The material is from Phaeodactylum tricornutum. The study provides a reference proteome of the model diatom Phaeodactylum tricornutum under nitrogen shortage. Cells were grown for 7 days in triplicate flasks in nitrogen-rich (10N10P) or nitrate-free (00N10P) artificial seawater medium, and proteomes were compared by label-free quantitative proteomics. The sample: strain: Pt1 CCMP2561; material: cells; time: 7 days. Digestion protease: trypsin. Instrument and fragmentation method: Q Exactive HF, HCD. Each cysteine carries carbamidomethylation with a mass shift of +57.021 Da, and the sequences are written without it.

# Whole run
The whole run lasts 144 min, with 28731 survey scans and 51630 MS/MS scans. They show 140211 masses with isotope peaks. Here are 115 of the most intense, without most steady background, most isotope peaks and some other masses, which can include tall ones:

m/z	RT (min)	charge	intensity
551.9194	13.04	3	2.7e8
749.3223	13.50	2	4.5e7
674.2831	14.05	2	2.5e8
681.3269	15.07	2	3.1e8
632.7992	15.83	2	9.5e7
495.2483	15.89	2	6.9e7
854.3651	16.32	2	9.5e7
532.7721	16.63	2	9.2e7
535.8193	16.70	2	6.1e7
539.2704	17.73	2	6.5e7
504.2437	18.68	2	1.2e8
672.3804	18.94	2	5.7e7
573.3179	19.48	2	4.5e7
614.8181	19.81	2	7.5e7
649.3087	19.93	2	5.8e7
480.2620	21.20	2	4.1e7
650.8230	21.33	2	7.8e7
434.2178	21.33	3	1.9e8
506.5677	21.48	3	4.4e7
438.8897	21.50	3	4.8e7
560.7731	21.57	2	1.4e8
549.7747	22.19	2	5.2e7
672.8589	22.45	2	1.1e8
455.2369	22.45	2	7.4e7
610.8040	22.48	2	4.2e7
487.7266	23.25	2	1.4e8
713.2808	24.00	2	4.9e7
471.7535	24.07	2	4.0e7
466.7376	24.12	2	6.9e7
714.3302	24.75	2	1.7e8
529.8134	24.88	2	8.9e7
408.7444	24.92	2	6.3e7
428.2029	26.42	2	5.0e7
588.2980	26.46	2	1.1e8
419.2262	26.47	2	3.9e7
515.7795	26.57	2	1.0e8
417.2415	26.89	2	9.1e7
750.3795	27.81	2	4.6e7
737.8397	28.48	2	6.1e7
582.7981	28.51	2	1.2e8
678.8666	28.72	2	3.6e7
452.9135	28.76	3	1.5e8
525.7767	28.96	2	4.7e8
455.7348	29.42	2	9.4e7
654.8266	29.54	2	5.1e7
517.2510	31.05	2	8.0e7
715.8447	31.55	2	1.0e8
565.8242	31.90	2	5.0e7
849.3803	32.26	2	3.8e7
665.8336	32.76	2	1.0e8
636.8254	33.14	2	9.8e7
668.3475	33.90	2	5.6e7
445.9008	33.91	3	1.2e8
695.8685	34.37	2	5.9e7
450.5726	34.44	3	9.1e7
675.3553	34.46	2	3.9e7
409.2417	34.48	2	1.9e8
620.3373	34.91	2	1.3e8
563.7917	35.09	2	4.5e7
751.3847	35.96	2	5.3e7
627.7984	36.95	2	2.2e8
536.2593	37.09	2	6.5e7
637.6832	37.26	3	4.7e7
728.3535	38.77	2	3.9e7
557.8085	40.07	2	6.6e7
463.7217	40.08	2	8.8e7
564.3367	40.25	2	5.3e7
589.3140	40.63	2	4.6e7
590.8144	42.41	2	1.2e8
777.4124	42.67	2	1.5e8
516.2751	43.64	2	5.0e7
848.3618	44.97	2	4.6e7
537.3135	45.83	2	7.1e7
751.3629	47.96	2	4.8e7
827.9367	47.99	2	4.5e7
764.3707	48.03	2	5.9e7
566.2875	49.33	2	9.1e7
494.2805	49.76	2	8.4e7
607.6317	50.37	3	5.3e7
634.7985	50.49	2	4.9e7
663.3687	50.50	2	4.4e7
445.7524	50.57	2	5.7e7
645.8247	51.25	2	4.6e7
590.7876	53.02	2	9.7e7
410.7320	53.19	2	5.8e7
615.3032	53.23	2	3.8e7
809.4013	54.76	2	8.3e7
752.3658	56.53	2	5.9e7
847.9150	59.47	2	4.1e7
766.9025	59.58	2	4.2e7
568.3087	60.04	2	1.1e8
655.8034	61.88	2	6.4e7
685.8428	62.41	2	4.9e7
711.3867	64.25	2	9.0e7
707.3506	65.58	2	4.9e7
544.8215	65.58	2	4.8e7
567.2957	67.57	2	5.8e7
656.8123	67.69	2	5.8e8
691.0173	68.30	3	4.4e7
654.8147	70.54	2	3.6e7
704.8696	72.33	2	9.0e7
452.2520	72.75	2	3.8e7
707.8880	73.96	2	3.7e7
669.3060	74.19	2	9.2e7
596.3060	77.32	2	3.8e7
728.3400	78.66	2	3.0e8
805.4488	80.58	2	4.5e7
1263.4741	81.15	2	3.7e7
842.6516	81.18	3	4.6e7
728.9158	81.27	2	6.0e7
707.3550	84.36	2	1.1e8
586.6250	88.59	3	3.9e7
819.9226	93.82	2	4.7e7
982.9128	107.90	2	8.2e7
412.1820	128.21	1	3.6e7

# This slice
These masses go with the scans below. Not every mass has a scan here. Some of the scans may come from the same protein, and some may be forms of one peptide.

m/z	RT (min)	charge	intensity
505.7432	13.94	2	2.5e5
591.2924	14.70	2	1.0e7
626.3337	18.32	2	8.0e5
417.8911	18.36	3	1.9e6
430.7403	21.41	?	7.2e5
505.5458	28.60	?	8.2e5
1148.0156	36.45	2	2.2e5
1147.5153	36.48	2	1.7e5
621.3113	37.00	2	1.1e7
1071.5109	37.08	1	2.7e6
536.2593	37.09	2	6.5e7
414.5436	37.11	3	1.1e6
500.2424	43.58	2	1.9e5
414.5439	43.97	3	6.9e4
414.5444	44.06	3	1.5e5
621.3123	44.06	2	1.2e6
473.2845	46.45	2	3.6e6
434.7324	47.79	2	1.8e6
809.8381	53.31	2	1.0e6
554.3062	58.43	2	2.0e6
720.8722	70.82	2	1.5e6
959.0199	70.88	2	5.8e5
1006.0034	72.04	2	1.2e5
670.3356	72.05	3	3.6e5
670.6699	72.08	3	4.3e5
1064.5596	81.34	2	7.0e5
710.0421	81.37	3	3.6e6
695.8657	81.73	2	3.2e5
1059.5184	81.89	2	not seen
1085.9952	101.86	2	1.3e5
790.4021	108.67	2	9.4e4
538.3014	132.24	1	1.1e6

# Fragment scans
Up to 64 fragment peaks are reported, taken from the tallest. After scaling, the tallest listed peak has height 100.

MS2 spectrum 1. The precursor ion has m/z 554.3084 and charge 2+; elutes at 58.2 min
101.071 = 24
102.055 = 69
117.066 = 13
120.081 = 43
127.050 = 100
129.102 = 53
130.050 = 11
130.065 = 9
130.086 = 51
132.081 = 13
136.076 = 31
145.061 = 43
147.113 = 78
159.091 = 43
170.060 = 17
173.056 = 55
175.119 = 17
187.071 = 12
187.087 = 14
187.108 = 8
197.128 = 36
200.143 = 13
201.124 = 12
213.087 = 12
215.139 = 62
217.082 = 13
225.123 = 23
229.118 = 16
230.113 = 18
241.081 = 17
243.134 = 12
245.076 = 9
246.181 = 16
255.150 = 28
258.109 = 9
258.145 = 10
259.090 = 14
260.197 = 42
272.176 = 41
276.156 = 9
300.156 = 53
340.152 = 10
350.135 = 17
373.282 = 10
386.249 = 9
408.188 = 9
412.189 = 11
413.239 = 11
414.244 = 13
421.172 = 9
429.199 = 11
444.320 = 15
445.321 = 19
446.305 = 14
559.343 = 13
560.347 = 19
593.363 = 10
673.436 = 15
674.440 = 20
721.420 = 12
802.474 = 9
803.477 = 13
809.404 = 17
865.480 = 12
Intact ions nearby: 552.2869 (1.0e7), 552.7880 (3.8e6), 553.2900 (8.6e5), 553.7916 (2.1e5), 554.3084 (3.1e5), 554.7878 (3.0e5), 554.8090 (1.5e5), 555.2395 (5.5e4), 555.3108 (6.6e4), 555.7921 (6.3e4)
Annotated peaks:
147.113: y1
246.181: y2
593.363: y5
721.420: y7
865.480: y9
243.134: b2
300.156: b3
129.102: y1-H2O
130.086: y1-NH3
225.123: b2-H2O
102.055: a1
215.139: a2
258.145: int(LGS)
120.081: immonium F
Putative IDs:
1. ELGSGAFSIVK, probability 0.99

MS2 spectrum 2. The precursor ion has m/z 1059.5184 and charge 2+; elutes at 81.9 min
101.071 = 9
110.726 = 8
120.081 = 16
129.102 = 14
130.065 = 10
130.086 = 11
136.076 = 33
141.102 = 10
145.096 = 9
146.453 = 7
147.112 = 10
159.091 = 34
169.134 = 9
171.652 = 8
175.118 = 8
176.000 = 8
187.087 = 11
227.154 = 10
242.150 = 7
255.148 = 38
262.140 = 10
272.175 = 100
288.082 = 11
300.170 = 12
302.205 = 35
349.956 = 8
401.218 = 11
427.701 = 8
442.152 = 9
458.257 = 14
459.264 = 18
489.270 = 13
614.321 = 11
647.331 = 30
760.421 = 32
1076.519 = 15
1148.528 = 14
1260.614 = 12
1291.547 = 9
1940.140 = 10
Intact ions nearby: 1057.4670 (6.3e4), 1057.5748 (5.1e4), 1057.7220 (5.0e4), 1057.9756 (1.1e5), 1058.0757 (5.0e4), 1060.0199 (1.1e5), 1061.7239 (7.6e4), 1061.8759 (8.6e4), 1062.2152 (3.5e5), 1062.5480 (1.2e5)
Annotated peaks:
147.112: y1
262.140: y2
489.270: y4
647.331: y6
760.421: y7
1076.519: y10
300.170: b2
401.218: b3
129.102: y1-H2O
130.086: y1-NH3
272.175: a2
288.082: int(GDD)
159.091: immonium W
Putative IDs:
1. WITAGDDVLASNDLGTNLDK, probability 0.90

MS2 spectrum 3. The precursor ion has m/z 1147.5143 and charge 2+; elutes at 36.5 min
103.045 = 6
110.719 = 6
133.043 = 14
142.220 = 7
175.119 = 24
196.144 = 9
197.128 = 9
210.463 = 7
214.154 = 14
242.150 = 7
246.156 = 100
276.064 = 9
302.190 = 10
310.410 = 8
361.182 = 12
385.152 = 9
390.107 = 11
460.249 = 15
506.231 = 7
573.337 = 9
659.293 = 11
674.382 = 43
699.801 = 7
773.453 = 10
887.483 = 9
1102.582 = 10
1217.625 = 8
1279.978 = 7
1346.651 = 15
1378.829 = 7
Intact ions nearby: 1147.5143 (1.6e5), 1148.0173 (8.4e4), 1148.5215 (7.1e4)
Annotated peaks:
175.119: y1
246.156: y2
361.182: y3
460.249: y4
573.337: y5
674.382: y6
773.453: y7
1102.582: y10
1346.651: y12
242.150: b2
385.152: b3-NH3
214.154: a2
276.064: int(CD)
390.107: int(CDN)
133.043: immonium C(cam)
Putative IDs:
1. QICDNTSEEDTNNVTIVDAR, probability 0.99

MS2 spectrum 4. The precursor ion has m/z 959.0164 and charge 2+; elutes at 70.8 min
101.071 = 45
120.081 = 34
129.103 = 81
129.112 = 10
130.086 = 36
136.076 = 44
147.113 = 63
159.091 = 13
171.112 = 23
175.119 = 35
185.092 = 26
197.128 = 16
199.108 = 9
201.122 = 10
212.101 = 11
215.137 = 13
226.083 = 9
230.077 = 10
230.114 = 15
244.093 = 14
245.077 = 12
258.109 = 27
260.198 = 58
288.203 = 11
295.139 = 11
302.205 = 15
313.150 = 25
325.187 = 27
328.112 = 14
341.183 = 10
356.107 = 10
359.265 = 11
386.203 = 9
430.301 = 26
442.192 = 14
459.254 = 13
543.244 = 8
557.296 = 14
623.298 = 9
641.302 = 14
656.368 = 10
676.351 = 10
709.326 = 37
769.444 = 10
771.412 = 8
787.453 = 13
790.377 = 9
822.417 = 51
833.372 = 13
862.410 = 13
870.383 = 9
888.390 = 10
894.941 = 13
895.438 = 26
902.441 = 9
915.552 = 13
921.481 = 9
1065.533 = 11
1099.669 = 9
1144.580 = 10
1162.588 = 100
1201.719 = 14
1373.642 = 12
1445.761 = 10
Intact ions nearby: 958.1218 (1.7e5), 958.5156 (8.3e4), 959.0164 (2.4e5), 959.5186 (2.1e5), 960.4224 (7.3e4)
Annotated peaks:
147.113: y1
260.198: y2
359.265: y3
430.301: y4
787.453: y7
915.552: y8
1099.669: y10
215.137: b2
888.390: b8
1373.642: b12
129.103: y1-H2O
130.086: y1-NH3
769.444: y7-H2O
197.128: b2-H2O
325.187: b3-H2O
870.383: b8-H2O
101.071: immonium Q
Putative IDs:
1. LTQEDETALKDEIAVLK with an M+1 precursor, probability 0.99

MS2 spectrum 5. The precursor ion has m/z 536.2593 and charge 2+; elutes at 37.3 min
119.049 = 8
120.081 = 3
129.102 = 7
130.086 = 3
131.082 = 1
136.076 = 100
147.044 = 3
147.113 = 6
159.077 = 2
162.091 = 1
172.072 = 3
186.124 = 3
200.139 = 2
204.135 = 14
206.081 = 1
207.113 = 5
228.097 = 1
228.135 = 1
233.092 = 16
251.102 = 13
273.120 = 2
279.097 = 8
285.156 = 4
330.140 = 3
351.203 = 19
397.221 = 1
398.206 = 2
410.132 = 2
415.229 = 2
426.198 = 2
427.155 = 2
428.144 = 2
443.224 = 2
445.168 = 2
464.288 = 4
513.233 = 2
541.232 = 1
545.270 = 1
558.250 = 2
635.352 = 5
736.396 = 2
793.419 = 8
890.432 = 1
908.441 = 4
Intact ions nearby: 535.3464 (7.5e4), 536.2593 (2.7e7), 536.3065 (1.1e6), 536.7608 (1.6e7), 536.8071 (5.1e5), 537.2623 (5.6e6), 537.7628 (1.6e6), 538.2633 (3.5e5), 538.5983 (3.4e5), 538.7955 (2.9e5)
Annotated peaks:
147.113: y1
204.135: y2
351.203: y3
464.288: y4
635.352: y6
736.396: y7
793.419: y8
908.441: y9
279.097: b2
129.102: y1-H2O
130.086: y1-NH3
186.124: y2-H2O
890.432: y9-H2O
251.102: a2
131.082: int(GT-CO)
159.077: int(GT)
172.072: int(GN)
200.139: int(NI-CO)
228.135: int(NI)
273.120: int(TGN)
285.156: int(GNI)
330.140: int(GTGN)
120.081: immonium F
136.076: immonium Y
Putative IDs:
1. YDGTGNIFGK, probability 0.99

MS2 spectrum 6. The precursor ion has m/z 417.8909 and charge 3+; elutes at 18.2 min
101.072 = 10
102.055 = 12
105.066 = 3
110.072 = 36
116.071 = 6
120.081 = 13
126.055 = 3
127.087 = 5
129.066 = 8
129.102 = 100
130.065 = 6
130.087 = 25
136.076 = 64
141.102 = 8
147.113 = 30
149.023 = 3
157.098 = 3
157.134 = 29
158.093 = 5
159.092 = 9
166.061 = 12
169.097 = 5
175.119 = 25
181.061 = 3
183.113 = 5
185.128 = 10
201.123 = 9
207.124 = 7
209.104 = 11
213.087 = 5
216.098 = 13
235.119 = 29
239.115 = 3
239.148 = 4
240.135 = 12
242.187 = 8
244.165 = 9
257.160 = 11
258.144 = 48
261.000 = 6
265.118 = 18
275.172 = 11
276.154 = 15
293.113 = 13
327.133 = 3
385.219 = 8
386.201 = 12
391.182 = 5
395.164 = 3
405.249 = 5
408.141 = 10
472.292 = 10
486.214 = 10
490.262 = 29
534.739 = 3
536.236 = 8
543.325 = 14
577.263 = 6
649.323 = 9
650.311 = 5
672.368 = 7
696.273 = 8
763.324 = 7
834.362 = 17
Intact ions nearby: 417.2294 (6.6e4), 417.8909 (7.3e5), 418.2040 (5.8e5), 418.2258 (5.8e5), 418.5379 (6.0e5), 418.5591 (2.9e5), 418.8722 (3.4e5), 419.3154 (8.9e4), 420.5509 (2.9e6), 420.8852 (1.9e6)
Annotated peaks:
147.113: y1
275.172: y2
490.262: y4
242.187: b2
405.249: b3
649.323: b5
129.102: y1-H2O
130.087: y1-NH3
257.160: y2-H2O
258.144: y2-NH3
385.219: y3-H2O
386.201: y3-NH3
408.141: int(YED)
536.236: int(KYED)
101.072: immonium Q
102.055: immonium E
136.076: immonium Y
Putative IDs:
1. LKYEDLSQQK, probability 0.99
Probable second peptide in the scan: LAPHAGEWDEK/3 at m/z 418.20, with b2 185.128, y2 276.154, y3 391.182, y4 577.263, y6 763.324, y7 834.362

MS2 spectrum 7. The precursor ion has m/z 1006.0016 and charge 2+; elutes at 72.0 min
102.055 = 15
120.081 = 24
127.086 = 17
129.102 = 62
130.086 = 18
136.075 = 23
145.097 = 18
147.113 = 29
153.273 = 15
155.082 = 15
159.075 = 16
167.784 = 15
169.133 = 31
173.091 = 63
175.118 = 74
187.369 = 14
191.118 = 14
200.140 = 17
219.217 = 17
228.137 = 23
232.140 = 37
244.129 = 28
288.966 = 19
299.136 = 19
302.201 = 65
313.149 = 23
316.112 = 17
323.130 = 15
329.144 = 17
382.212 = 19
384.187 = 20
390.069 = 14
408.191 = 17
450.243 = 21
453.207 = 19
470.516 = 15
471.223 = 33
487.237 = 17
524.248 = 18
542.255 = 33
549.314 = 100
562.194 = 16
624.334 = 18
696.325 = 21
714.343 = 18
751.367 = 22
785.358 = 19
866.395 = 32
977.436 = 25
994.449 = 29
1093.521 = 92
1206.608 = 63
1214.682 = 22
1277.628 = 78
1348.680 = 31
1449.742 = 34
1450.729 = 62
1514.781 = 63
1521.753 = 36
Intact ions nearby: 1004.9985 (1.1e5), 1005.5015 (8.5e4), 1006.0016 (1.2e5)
Annotated peaks:
175.118: y1
232.140: y2
450.243: y4
549.314: y5
751.367: y7
866.395: y8
994.449: y9
1093.521: y10
1206.608: y11
1277.628: y12
1348.680: y13
1449.742: y14
173.091: b2
244.129: b3
977.436: y9-NH3
155.082: b2-H2O
313.149: b4-H2O
471.223: b6-H2O
542.255: b7-H2O
714.343: b9-H2O
145.097: a2
159.075: int(AS)
120.081: immonium F
Putative IDs:
1. TAASSAATAAIVQDSDVAFGR with an M+2 precursor, probability 0.99

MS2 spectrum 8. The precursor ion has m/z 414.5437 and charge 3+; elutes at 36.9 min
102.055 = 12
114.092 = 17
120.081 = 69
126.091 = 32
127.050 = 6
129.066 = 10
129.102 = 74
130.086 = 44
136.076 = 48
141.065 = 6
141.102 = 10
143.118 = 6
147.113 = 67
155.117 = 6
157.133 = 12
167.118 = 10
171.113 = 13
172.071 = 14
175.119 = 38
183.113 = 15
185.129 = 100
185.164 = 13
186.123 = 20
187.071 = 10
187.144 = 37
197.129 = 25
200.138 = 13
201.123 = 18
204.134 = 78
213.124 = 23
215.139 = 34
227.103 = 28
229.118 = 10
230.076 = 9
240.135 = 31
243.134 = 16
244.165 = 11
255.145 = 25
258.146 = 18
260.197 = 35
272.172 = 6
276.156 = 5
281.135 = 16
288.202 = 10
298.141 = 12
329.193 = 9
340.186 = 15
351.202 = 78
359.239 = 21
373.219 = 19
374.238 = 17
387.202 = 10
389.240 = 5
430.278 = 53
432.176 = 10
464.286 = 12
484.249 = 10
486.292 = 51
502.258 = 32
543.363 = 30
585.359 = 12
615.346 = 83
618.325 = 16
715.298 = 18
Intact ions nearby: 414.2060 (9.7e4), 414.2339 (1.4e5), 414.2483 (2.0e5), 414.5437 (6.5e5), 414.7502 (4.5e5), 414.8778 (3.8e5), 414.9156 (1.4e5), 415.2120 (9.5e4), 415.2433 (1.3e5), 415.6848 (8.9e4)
Relative to scan 5, this peptide measures about 170.11 Da heavier. The peaks in common include scan 5's y1, y2, y3 and y4.
Annotated peaks:
147.113: y1
204.134: y2
351.202: y3
464.286: y4
171.113: b1
129.102: y1-H2O
130.086: y1-NH3
186.123: y2-H2O
618.325: y6-NH3
432.176: b3-NH3
143.118: a1
120.081: immonium F
136.076: immonium Y
Putative IDs:
1. (+42.01)-KYDGTGNIFGK, probability 0.90

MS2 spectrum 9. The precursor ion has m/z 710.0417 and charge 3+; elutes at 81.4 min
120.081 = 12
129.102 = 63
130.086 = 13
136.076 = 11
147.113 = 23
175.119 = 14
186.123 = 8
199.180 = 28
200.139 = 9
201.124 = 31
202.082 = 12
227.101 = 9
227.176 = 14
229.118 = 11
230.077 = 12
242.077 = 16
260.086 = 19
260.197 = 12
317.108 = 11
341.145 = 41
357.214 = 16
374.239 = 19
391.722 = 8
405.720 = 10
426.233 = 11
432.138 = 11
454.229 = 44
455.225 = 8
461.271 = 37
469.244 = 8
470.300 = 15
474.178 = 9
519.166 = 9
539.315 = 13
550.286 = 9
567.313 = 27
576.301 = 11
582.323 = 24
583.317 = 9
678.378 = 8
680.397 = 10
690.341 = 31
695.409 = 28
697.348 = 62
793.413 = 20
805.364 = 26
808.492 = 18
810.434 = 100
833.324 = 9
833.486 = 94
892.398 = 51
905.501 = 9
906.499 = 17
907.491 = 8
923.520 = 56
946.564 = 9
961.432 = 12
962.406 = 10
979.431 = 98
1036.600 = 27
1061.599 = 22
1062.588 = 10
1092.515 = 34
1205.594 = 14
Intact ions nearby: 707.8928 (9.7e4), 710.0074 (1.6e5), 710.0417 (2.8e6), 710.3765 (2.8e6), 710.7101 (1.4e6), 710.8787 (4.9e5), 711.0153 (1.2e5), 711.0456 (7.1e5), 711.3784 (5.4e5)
Annotated peaks:
147.113: y1
260.197: y2
374.239: y3
461.271: y4
576.301: y5
690.341: y6
805.364: y7
892.398: y8
979.431: y9
1092.515: y10
1205.594: y11
229.118: b2
357.214: b3
697.348: b6
810.434: b7
405.720: b7 2+
923.520: b8
1036.600: b9
129.102: y1-H2O
130.086: y1-NH3
962.406: y9-NH3
793.413: b7-NH3
905.501: b8-H2O
906.499: b8-NH3
201.124: a2
199.180: int(LL-CO)
202.082: int(SN)
227.101: int(PE)
227.176: int(LL)
230.077: int(DN)
317.108: int(SDN)
341.145: int(PEN)
432.138: int(SDND)
454.229: int(PENL)
567.313: int(PENLL)
680.397: int(PENLLL)
Putative IDs:
1. DLKPENLLLLSSDNDSNIK, probability 0.99
Probable second peptide in the scan: DGSVDIPVSLVYR/2 at m/z 710.38, with y1 175.119, b3 260.086, b5 474.178, y7 833.486, y8 946.564, y9 1061.599

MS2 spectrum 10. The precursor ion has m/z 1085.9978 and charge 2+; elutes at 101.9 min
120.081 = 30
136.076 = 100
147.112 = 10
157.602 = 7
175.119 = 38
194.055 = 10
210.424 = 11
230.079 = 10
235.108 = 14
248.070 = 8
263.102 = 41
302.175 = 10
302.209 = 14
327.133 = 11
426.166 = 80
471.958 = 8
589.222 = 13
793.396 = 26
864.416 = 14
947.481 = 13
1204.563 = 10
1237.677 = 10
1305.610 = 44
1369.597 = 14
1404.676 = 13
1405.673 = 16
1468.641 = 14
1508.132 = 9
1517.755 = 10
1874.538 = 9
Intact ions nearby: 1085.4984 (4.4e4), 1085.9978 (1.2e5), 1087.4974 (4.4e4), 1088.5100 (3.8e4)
Annotated peaks:
175.119: y1
793.396: y7
864.416: y8
1369.597: y12
263.102: b2
426.166: b3
589.222: b4
1204.563: y11-CH4SO
1305.610: y12-CH4SO
1404.676: y13-CH4SO
1517.755: y14-CH4SO
235.108: a2
327.133: int(YY)
120.081: immonium F
136.076: immonium Y
1405.673: y13-CH4SO 13C
Putative IDs:
1. DFYYLVTEQM(+15.99)AGGELFDR with an M+1 precursor, probability 0.90

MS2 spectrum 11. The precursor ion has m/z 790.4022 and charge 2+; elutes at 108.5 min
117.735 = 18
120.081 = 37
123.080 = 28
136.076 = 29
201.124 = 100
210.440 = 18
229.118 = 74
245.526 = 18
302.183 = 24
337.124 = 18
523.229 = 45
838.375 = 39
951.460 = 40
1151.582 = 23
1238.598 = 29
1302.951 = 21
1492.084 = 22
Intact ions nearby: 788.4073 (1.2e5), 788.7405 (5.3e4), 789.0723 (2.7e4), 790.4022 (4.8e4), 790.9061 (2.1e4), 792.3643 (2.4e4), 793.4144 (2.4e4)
Annotated peaks:
523.229: y4
838.375: y7
951.460: y8
1151.582: y10
1238.598: y11
229.118: b2
201.124: a2
Putative IDs:
1. DLISSLLTVDCSTR, probability 0.90

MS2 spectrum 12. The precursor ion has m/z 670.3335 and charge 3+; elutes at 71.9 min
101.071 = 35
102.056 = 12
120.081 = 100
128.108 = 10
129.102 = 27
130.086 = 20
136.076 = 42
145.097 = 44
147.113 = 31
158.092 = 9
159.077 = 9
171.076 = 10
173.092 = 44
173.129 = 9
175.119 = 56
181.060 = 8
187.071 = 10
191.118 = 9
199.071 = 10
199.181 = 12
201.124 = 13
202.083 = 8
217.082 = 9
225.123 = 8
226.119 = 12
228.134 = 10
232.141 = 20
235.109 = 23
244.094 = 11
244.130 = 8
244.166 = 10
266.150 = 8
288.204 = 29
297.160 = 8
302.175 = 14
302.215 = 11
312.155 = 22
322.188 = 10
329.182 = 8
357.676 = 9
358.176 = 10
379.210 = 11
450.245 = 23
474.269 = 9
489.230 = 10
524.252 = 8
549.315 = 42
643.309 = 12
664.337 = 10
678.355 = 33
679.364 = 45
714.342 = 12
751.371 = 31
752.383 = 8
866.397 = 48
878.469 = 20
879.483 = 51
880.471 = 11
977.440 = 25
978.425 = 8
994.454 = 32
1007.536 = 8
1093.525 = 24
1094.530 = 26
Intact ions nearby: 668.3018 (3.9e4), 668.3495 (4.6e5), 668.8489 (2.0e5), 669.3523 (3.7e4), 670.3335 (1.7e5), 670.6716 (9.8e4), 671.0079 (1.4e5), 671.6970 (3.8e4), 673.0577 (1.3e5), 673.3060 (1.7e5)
Annotated peaks:
175.119: y1
232.141: y2
379.210: y3
450.245: y4
549.315: y5
664.337: y6
751.371: y7
866.397: y8
994.454: y9
1093.525: y10
173.092: b2
244.130: b3
489.230: b6
158.092: y1-NH3
977.440: y9-NH3
752.383: y15-NH3 2+
226.119: b3-H2O
643.309: b8-H2O
714.342: b9-H2O
145.097: a2
159.077: int(AS)
228.134: int(VQ)
244.094: int(QD)
101.071: immonium Q
120.081: immonium F
1094.530: y10 13C
Putative IDs:
1. TAASSAATAAIVQDSDVAFGR, probability 0.99

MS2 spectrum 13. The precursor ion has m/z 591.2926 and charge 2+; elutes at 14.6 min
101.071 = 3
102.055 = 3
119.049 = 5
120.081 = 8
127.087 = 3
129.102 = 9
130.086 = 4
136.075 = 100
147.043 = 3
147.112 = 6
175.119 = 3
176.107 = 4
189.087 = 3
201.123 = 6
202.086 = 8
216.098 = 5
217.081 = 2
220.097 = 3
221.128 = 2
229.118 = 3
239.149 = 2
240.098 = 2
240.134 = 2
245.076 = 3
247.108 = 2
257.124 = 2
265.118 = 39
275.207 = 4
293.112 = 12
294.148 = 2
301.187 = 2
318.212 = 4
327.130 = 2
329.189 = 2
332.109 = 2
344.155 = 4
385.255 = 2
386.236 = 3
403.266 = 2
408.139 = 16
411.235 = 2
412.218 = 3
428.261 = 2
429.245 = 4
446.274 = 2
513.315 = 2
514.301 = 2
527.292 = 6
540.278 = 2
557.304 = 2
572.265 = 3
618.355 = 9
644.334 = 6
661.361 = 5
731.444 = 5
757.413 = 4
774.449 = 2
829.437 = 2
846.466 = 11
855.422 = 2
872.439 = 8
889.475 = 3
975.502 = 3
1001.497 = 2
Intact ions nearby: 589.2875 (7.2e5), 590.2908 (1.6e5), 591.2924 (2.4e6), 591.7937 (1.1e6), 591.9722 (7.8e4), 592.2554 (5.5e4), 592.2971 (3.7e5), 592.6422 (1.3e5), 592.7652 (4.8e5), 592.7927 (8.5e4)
Annotated peaks:
147.112: y1
318.212: y2
446.274: y3
661.361: y5
774.449: y6
889.475: y7
293.112: b2
408.139: b3
129.102: y1-H2O
130.086: y1-NH3
301.187: y2-NH3
428.261: y3-H2O
429.245: y3-NH3
557.304: y4-NH3
644.334: y5-NH3
757.413: y6-NH3
872.439: y7-NH3
1001.497: y8-NH3
265.118: a2
201.123: int(LS)
216.098: int(SQ)
217.081: int(ED-CO)
229.118: int(DL)
245.076: int(ED)
257.124: int(QQ)
344.155: int(SQQ)
101.071: immonium Q
102.055: immonium E
136.075: immonium Y
Putative IDs:
1. YEDLSQQK(+43.01)K, probability 0.90

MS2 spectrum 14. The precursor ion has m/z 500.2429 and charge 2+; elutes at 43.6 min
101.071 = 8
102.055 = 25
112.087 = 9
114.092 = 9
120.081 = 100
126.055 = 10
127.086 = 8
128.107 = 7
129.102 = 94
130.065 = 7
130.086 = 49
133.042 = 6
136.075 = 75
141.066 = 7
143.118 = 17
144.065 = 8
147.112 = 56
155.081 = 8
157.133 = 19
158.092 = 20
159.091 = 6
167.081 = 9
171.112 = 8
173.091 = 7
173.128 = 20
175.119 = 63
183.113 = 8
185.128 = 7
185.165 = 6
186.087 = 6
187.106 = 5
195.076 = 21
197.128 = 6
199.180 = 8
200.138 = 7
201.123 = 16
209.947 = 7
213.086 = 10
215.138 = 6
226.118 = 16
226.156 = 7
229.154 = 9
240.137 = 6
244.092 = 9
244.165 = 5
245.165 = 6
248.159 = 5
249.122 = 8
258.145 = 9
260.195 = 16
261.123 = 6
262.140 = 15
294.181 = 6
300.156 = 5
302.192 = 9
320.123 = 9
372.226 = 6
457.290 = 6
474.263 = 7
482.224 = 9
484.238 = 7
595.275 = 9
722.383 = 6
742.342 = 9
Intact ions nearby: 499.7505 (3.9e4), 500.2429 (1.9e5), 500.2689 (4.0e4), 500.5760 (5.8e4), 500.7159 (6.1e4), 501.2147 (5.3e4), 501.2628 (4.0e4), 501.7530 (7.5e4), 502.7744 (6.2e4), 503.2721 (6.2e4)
Annotated peaks: none made
Putative IDs: unassigned

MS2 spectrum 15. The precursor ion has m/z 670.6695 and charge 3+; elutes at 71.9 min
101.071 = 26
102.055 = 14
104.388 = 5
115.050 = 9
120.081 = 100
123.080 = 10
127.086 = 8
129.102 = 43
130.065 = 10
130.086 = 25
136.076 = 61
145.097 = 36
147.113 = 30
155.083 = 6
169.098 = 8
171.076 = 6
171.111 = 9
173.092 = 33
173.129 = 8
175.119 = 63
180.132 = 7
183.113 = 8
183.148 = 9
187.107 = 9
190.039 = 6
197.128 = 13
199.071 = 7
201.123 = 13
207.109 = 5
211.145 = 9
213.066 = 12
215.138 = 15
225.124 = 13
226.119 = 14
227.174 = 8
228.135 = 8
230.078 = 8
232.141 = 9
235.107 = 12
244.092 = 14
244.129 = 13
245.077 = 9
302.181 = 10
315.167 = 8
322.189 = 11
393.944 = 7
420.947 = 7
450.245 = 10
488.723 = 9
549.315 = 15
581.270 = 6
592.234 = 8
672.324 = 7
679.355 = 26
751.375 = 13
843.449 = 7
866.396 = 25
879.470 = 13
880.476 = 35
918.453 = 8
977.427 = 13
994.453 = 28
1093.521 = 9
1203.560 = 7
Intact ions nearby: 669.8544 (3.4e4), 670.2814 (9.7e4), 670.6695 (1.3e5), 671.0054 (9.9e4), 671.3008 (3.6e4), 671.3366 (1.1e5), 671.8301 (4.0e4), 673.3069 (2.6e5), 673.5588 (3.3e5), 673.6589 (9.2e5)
Annotated peaks:
175.119: y1
232.141: y2
450.245: y4
549.315: y5
751.375: y7
866.396: y8
994.453: y9
1093.521: y10
173.092: b2
244.129: b3
977.427: y9-NH3
488.723: y9-H2O 2+
155.083: b2-H2O
226.119: b3-H2O
145.097: a2
315.167: int(AATA)
101.071: immonium Q
120.081: immonium F
Putative IDs:
1. TAASSAATAAIVQDSDVAFGR with an M+1 precursor, probability 0.99

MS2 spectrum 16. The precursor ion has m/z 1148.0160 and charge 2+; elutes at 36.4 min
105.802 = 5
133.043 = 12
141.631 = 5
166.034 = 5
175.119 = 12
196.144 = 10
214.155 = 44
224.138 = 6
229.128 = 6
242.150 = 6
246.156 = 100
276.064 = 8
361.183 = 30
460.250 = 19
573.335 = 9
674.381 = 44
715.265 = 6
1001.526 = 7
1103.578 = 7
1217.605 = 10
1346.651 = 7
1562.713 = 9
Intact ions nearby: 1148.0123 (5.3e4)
Annotated peaks:
175.119: y1
246.156: y2
361.183: y3
460.250: y4
573.335: y5
674.381: y6
1001.526: y9
1217.605: y11
1346.651: y12
1562.713: y14
242.150: b2
229.128: y2-NH3
224.138: b2-H2O
715.265: b6-NH3
214.155: a2
276.064: int(CD)
133.043: immonium C(cam)
Putative IDs:
1. QICDNTSEEDTNNVTIVDAR with an M+1 precursor, probability 0.98

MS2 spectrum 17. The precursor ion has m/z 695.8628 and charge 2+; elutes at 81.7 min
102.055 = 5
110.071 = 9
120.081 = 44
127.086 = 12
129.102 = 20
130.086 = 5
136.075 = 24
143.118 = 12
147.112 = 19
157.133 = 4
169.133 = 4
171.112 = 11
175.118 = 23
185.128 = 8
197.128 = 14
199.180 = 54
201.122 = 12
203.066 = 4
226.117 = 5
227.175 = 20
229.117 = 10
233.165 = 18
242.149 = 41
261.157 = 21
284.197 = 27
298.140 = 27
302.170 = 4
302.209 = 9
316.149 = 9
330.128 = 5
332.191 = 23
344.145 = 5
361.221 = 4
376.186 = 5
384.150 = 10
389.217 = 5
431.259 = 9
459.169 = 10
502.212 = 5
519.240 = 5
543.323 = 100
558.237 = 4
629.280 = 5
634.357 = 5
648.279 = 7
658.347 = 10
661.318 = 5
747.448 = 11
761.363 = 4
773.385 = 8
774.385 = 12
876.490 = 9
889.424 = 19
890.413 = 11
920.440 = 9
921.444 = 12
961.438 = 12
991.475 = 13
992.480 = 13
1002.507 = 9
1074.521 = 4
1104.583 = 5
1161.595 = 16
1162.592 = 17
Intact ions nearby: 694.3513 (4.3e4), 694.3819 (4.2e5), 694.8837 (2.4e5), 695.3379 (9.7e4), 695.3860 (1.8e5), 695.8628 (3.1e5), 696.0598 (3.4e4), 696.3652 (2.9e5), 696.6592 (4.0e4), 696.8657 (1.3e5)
Annotated peaks:
147.112: y1
261.157: y2
332.191: y3
431.259: y4
661.318: y6
889.424: y8
1002.507: y9
242.149: b3
389.217: b4
129.102: y1-H2O
130.086: y1-NH3
658.347: y12-H2O 2+
361.221: a4
330.128: int(DDV)
344.145: int(DID)
376.186: int(FLD)
459.169: int(DIDD)
120.081: immonium F
Putative IDs:
1. GAIFLDIDDVANK, probability 0.99

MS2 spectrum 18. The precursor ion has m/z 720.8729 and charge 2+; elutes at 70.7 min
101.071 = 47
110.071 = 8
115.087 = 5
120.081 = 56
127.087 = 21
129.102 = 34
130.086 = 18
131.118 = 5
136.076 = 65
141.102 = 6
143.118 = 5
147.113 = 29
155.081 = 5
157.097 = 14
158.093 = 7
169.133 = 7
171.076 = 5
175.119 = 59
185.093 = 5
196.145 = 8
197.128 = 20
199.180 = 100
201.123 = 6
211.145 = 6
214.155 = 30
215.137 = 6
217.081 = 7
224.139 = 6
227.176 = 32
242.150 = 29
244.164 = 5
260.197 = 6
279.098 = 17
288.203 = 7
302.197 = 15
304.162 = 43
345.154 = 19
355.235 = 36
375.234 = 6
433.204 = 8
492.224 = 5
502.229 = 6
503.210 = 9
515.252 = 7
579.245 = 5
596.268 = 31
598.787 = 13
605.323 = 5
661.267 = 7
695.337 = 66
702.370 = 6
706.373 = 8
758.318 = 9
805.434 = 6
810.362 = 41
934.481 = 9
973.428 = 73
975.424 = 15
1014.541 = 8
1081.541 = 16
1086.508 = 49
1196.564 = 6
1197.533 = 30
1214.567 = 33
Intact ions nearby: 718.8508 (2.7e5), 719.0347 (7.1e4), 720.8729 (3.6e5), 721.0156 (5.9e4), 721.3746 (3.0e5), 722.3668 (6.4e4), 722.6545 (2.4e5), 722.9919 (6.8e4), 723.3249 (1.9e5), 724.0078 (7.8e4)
Annotated peaks:
175.119: y1
304.162: y2
433.204: y3
596.268: y4
695.337: y5
810.362: y6
973.428: y7
1086.508: y8
1214.567: y9
227.176: b2
355.235: b3
158.093: y1-NH3
579.245: y4-NH3
1196.564: y9-H2O
1197.533: y9-NH3
598.787: y9-H2O 2+
199.180: a2
214.155: int(IQ-CO)
242.150: int(IQ)
279.098: int(YD)
101.071: immonium Q
136.076: immonium Y
Putative IDs:
1. IIQLYDVYEER, probability 0.99

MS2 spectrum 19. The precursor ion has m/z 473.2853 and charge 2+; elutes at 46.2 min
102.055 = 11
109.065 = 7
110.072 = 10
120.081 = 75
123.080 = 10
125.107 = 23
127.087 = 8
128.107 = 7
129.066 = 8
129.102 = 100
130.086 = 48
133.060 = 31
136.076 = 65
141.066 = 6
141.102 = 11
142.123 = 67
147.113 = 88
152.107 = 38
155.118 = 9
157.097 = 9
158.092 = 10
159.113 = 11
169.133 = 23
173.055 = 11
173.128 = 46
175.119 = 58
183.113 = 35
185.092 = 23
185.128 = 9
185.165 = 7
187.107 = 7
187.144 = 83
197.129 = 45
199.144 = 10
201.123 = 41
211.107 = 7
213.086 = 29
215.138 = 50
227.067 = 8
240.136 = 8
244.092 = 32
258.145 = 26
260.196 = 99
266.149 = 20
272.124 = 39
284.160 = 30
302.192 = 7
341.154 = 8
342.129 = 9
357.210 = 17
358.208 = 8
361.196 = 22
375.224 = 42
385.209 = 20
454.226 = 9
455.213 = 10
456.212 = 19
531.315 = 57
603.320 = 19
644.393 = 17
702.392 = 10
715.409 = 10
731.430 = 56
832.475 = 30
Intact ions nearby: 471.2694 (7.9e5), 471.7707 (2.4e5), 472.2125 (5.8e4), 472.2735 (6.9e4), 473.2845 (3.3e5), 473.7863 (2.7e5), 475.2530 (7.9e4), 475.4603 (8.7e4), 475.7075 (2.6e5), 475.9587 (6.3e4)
Annotated peaks:
147.113: y1
260.196: y2
375.224: y3
531.315: y5
644.393: y6
731.430: y7
832.475: y8
215.138: b2
129.102: y1-H2O
130.086: y1-NH3
357.210: y3-H2O
197.129: b2-H2O
284.160: b3-H2O
187.144: a2
240.136: int(SLG-H2O)
258.145: int(SLG)
272.124: int(GVD)
385.209: int(LGVD)
Putative IDs:
1. LTSLGVDLK, probability 0.99

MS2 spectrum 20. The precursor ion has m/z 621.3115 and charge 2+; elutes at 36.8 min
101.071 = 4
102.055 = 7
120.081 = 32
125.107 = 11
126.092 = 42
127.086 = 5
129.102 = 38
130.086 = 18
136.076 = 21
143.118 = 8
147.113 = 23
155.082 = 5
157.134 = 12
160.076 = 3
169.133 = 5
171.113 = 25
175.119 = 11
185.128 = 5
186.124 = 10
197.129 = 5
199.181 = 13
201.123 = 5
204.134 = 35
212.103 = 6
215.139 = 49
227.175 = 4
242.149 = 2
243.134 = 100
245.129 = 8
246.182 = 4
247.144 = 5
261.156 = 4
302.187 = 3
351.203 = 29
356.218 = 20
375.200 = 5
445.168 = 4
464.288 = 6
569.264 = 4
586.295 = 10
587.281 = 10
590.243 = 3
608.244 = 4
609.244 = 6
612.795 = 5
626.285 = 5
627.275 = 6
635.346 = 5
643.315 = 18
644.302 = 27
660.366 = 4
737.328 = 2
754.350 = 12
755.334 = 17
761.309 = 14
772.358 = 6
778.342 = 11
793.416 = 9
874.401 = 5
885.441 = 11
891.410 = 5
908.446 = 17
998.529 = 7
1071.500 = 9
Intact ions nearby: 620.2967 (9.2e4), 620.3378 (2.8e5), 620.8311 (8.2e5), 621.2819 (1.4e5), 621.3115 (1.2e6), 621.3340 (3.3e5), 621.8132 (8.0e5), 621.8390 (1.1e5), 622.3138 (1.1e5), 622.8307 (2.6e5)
The same neutral mass as scan 8, at another charge and at about the same time. The peaks in common include that scan's b1, y1, y2, y3 and y4.
Annotated peaks:
147.113: y1
204.134: y2
351.203: y3
464.288: y4
635.346: y6
793.416: y8
908.446: y9
1071.500: y10
171.113: b1
778.342: b7
891.410: b8
129.102: y1-H2O
130.086: y1-NH3
186.124: y2-H2O
590.243: b5-NH3
761.309: b7-NH3
874.401: b8-NH3
143.118: a1
612.795: parent-NH3 2+
375.200: int(NIF)
120.081: immonium F
136.076: immonium Y
Putative IDs:
1. (+42.01)-KYDGTGNIFGK, probability 0.90

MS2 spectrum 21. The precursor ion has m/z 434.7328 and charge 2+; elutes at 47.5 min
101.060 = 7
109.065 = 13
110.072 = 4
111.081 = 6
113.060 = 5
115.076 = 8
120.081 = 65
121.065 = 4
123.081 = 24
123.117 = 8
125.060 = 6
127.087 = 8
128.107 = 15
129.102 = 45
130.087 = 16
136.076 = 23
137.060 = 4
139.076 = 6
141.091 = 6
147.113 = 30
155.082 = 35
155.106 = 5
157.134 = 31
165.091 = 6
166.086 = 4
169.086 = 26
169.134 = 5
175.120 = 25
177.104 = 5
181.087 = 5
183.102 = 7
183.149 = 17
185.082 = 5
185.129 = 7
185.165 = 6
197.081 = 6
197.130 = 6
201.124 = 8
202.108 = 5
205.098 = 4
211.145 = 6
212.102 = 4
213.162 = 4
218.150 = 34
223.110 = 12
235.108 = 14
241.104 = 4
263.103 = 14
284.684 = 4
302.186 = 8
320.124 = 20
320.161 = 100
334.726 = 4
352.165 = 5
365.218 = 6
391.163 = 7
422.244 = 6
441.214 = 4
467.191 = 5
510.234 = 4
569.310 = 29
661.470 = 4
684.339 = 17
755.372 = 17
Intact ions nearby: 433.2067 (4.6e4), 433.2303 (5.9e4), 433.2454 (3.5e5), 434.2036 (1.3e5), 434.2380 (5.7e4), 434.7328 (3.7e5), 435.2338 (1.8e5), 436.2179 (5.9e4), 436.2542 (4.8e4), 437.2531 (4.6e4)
Annotated peaks:
147.113: y1
218.150: y2
365.218: y3
422.244: y4
569.310: y5
684.339: y6
755.372: y7
185.129: b2
129.102: y1-H2O
130.087: y1-NH3
201.124: y2-NH3
157.134: a2
320.124: int(DFG)
352.165: int(FGF)
391.163: int(ADFG)
467.191: int(DFGF)
120.081: immonium F
Putative IDs:
1. IADFGFAK, probability 0.95

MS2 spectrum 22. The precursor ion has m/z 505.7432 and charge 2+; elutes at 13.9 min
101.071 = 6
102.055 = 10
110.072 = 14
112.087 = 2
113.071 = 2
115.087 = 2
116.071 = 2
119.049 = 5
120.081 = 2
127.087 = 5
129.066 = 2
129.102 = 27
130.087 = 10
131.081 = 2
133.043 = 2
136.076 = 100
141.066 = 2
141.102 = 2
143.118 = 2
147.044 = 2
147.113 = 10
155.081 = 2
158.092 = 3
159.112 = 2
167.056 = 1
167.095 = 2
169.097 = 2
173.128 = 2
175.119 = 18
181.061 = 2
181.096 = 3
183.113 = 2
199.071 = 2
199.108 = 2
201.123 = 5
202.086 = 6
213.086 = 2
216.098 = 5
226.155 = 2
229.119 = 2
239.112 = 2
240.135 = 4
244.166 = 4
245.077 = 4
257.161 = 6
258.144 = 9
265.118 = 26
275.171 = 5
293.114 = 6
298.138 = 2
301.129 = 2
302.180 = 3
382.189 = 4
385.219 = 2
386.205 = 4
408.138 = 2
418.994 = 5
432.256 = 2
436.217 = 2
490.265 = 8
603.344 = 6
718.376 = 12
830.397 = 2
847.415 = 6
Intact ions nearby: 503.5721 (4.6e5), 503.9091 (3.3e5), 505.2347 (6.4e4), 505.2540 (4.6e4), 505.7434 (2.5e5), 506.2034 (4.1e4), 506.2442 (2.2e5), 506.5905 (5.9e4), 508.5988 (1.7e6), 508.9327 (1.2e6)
Compared with scan 6, the neutral mass is about 241.18 Da lighter. Shared peaks include that scan's y1, y2 and y4. Shifted by that mass: that scan's b5 to 408.138 (b3 here).
Annotated peaks:
147.113: y1
275.171: y2
490.265: y4
603.344: y5
302.180: y5 2+
718.376: y6
847.415: y7
293.114: b2
408.138: b3
129.102: y1-H2O
130.087: y1-NH3
257.161: y2-H2O
258.144: y2-NH3
385.219: y3-H2O
386.205: y3-NH3
830.397: y7-NH3
265.118: a2
173.128: int(LS-CO)
183.113: int(LS-H2O)
201.123: int(LS)
216.098: int(SQ)
229.119: int(DL)
245.077: int(ED)
101.071: immonium Q
102.055: immonium E
136.076: immonium Y
Putative IDs:
1. YEDLSQQK, probability 0.99

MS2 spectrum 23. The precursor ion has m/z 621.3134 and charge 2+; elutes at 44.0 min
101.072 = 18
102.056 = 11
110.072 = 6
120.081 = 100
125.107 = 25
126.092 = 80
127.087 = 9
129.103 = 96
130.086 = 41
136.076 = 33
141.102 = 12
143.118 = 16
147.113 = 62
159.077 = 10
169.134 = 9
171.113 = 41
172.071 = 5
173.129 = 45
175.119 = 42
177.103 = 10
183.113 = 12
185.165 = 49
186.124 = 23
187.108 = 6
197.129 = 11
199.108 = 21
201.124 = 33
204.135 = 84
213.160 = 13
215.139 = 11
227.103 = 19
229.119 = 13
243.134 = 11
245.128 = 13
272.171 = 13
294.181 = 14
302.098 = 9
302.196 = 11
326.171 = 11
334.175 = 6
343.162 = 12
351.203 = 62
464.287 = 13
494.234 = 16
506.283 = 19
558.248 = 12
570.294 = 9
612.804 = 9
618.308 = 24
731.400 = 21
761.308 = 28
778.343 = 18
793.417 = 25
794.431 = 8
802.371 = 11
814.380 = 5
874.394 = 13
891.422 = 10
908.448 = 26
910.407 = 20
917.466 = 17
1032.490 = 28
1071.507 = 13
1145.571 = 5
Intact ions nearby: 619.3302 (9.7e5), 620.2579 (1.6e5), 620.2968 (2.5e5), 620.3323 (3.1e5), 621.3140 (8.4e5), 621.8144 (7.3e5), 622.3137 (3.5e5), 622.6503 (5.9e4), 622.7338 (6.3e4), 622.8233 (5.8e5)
Same neutral mass as scan 8, in a different charge state, but 7 min later. The peaks in common include that scan's b1, y1, y2, y3 and y4.
Annotated peaks:
147.113: y1
204.135: y2
351.203: y3
464.287: y4
793.417: y8
908.448: y9
1071.507: y10
171.113: b1
334.175: b2
778.343: b7
891.422: b8
129.103: y1-H2O
130.086: y1-NH3
186.124: y2-H2O
187.108: y2-NH3
761.308: b7-NH3
874.394: b8-NH3
143.118: a1
612.804: parent-NH3 2+
159.077: int(GT)
172.071: int(GN)
120.081: immonium F
136.076: immonium Y
Putative IDs:
1. (+42.01)-KYDGTGNIFGK, probability 0.90

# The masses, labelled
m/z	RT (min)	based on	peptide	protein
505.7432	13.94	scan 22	YEDLSQQK	Uncharacterized protein (A0A8J9X6N9)
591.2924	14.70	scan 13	YEDLSQQK(+43.01)K	Uncharacterized protein (A0A8J9X6N9)
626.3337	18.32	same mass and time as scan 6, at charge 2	LKYEDLSQQK	Uncharacterized protein (A0A8J9X6N9)
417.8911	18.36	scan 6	LKYEDLSQQK	Uncharacterized protein (A0A8J9X6N9)
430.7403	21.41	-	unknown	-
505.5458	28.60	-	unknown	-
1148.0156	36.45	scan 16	QICDNTSEEDTNNVTIVDAR with an M+1 precursor	Rhodanese domain-containing protein (B7FRH3)
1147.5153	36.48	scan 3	QICDNTSEEDTNNVTIVDAR	Rhodanese domain-containing protein (B7FRH3)
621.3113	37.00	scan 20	(+42.01)-KYDGTGNIFGK	Uncharacterized protein (A0A8J9X6N9)
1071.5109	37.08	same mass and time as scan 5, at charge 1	YDGTGNIFGK	Uncharacterized protein (A0A8J9X6N9)
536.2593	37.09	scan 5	YDGTGNIFGK	Uncharacterized protein (A0A8J9X6N9)
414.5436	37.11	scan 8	(+42.01)-KYDGTGNIFGK	Uncharacterized protein (A0A8J9X6N9)
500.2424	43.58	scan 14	unknown	-
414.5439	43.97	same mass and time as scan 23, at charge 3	(+42.01)-KYDGTGNIFGK	Uncharacterized protein (A0A8J9X6N9)
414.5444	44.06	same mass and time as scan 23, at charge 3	(+42.01)-KYDGTGNIFGK	Uncharacterized protein (A0A8J9X6N9)
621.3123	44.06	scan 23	(+42.01)-KYDGTGNIFGK	Uncharacterized protein (A0A8J9X6N9)
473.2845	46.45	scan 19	LTSLGVDLK	chk2
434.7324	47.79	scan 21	IADFGFAK	chk2
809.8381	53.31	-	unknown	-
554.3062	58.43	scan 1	ELGSGAFSIVK	chk2
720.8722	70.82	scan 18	IIQLYDVYEER	chk2
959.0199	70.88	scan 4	LTQEDETALKDEIAVLK with an M+1 precursor	chk2
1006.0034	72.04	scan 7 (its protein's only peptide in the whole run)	TAASSAATAAIVQDSDVAFGR with an M+2 precursor	DUF6824 domain-containing protein (B7FTM5) (rests on one peptide)
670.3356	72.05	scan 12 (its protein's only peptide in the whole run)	TAASSAATAAIVQDSDVAFGR	DUF6824 domain-containing protein (B7FTM5) (rests on one peptide)
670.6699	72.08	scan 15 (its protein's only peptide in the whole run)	TAASSAATAAIVQDSDVAFGR with an M+1 precursor	DUF6824 domain-containing protein (B7FTM5) (rests on one peptide)
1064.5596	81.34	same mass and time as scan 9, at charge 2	DLKPENLLLLSSDNDSNIK	chk2
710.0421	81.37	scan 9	DLKPENLLLLSSDNDSNIK	chk2
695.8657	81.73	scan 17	GAIFLDIDDVANK	Rhodanese domain-containing protein (B7FRH3)
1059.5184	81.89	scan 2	WITAGDDVLASNDLGTNLDK	chk2
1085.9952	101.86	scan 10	DFYYLVTEQM(+15.99)AGGELFDR with an M+1 precursor	chk2
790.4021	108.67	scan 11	DLISSLLTVDCSTR	a variant or close relative of chk2
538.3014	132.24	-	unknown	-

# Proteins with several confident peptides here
- Scans 1, 2, 4, 9, 10, 11, 18, 19 and 21: 9 peptides of non-specific serine/threonine protein kinase (chk2, B7FUM9) or of its close relatives.
- Scans 3, 16 and 17: 2 peptides of Rhodanese domain-containing protein (PHATRDRAFT_17215, B7FRH3). These scans cover residues 56-68 and 165-184 of its 297 residues.
- Scans 5, 6, 8, 13, 20, 22 and 23: 5 peptides of Uncharacterized protein (PTTT1_LOCUS38494, A0A8J9X6N9). These scans cover residues 99-119 of its 126 residues.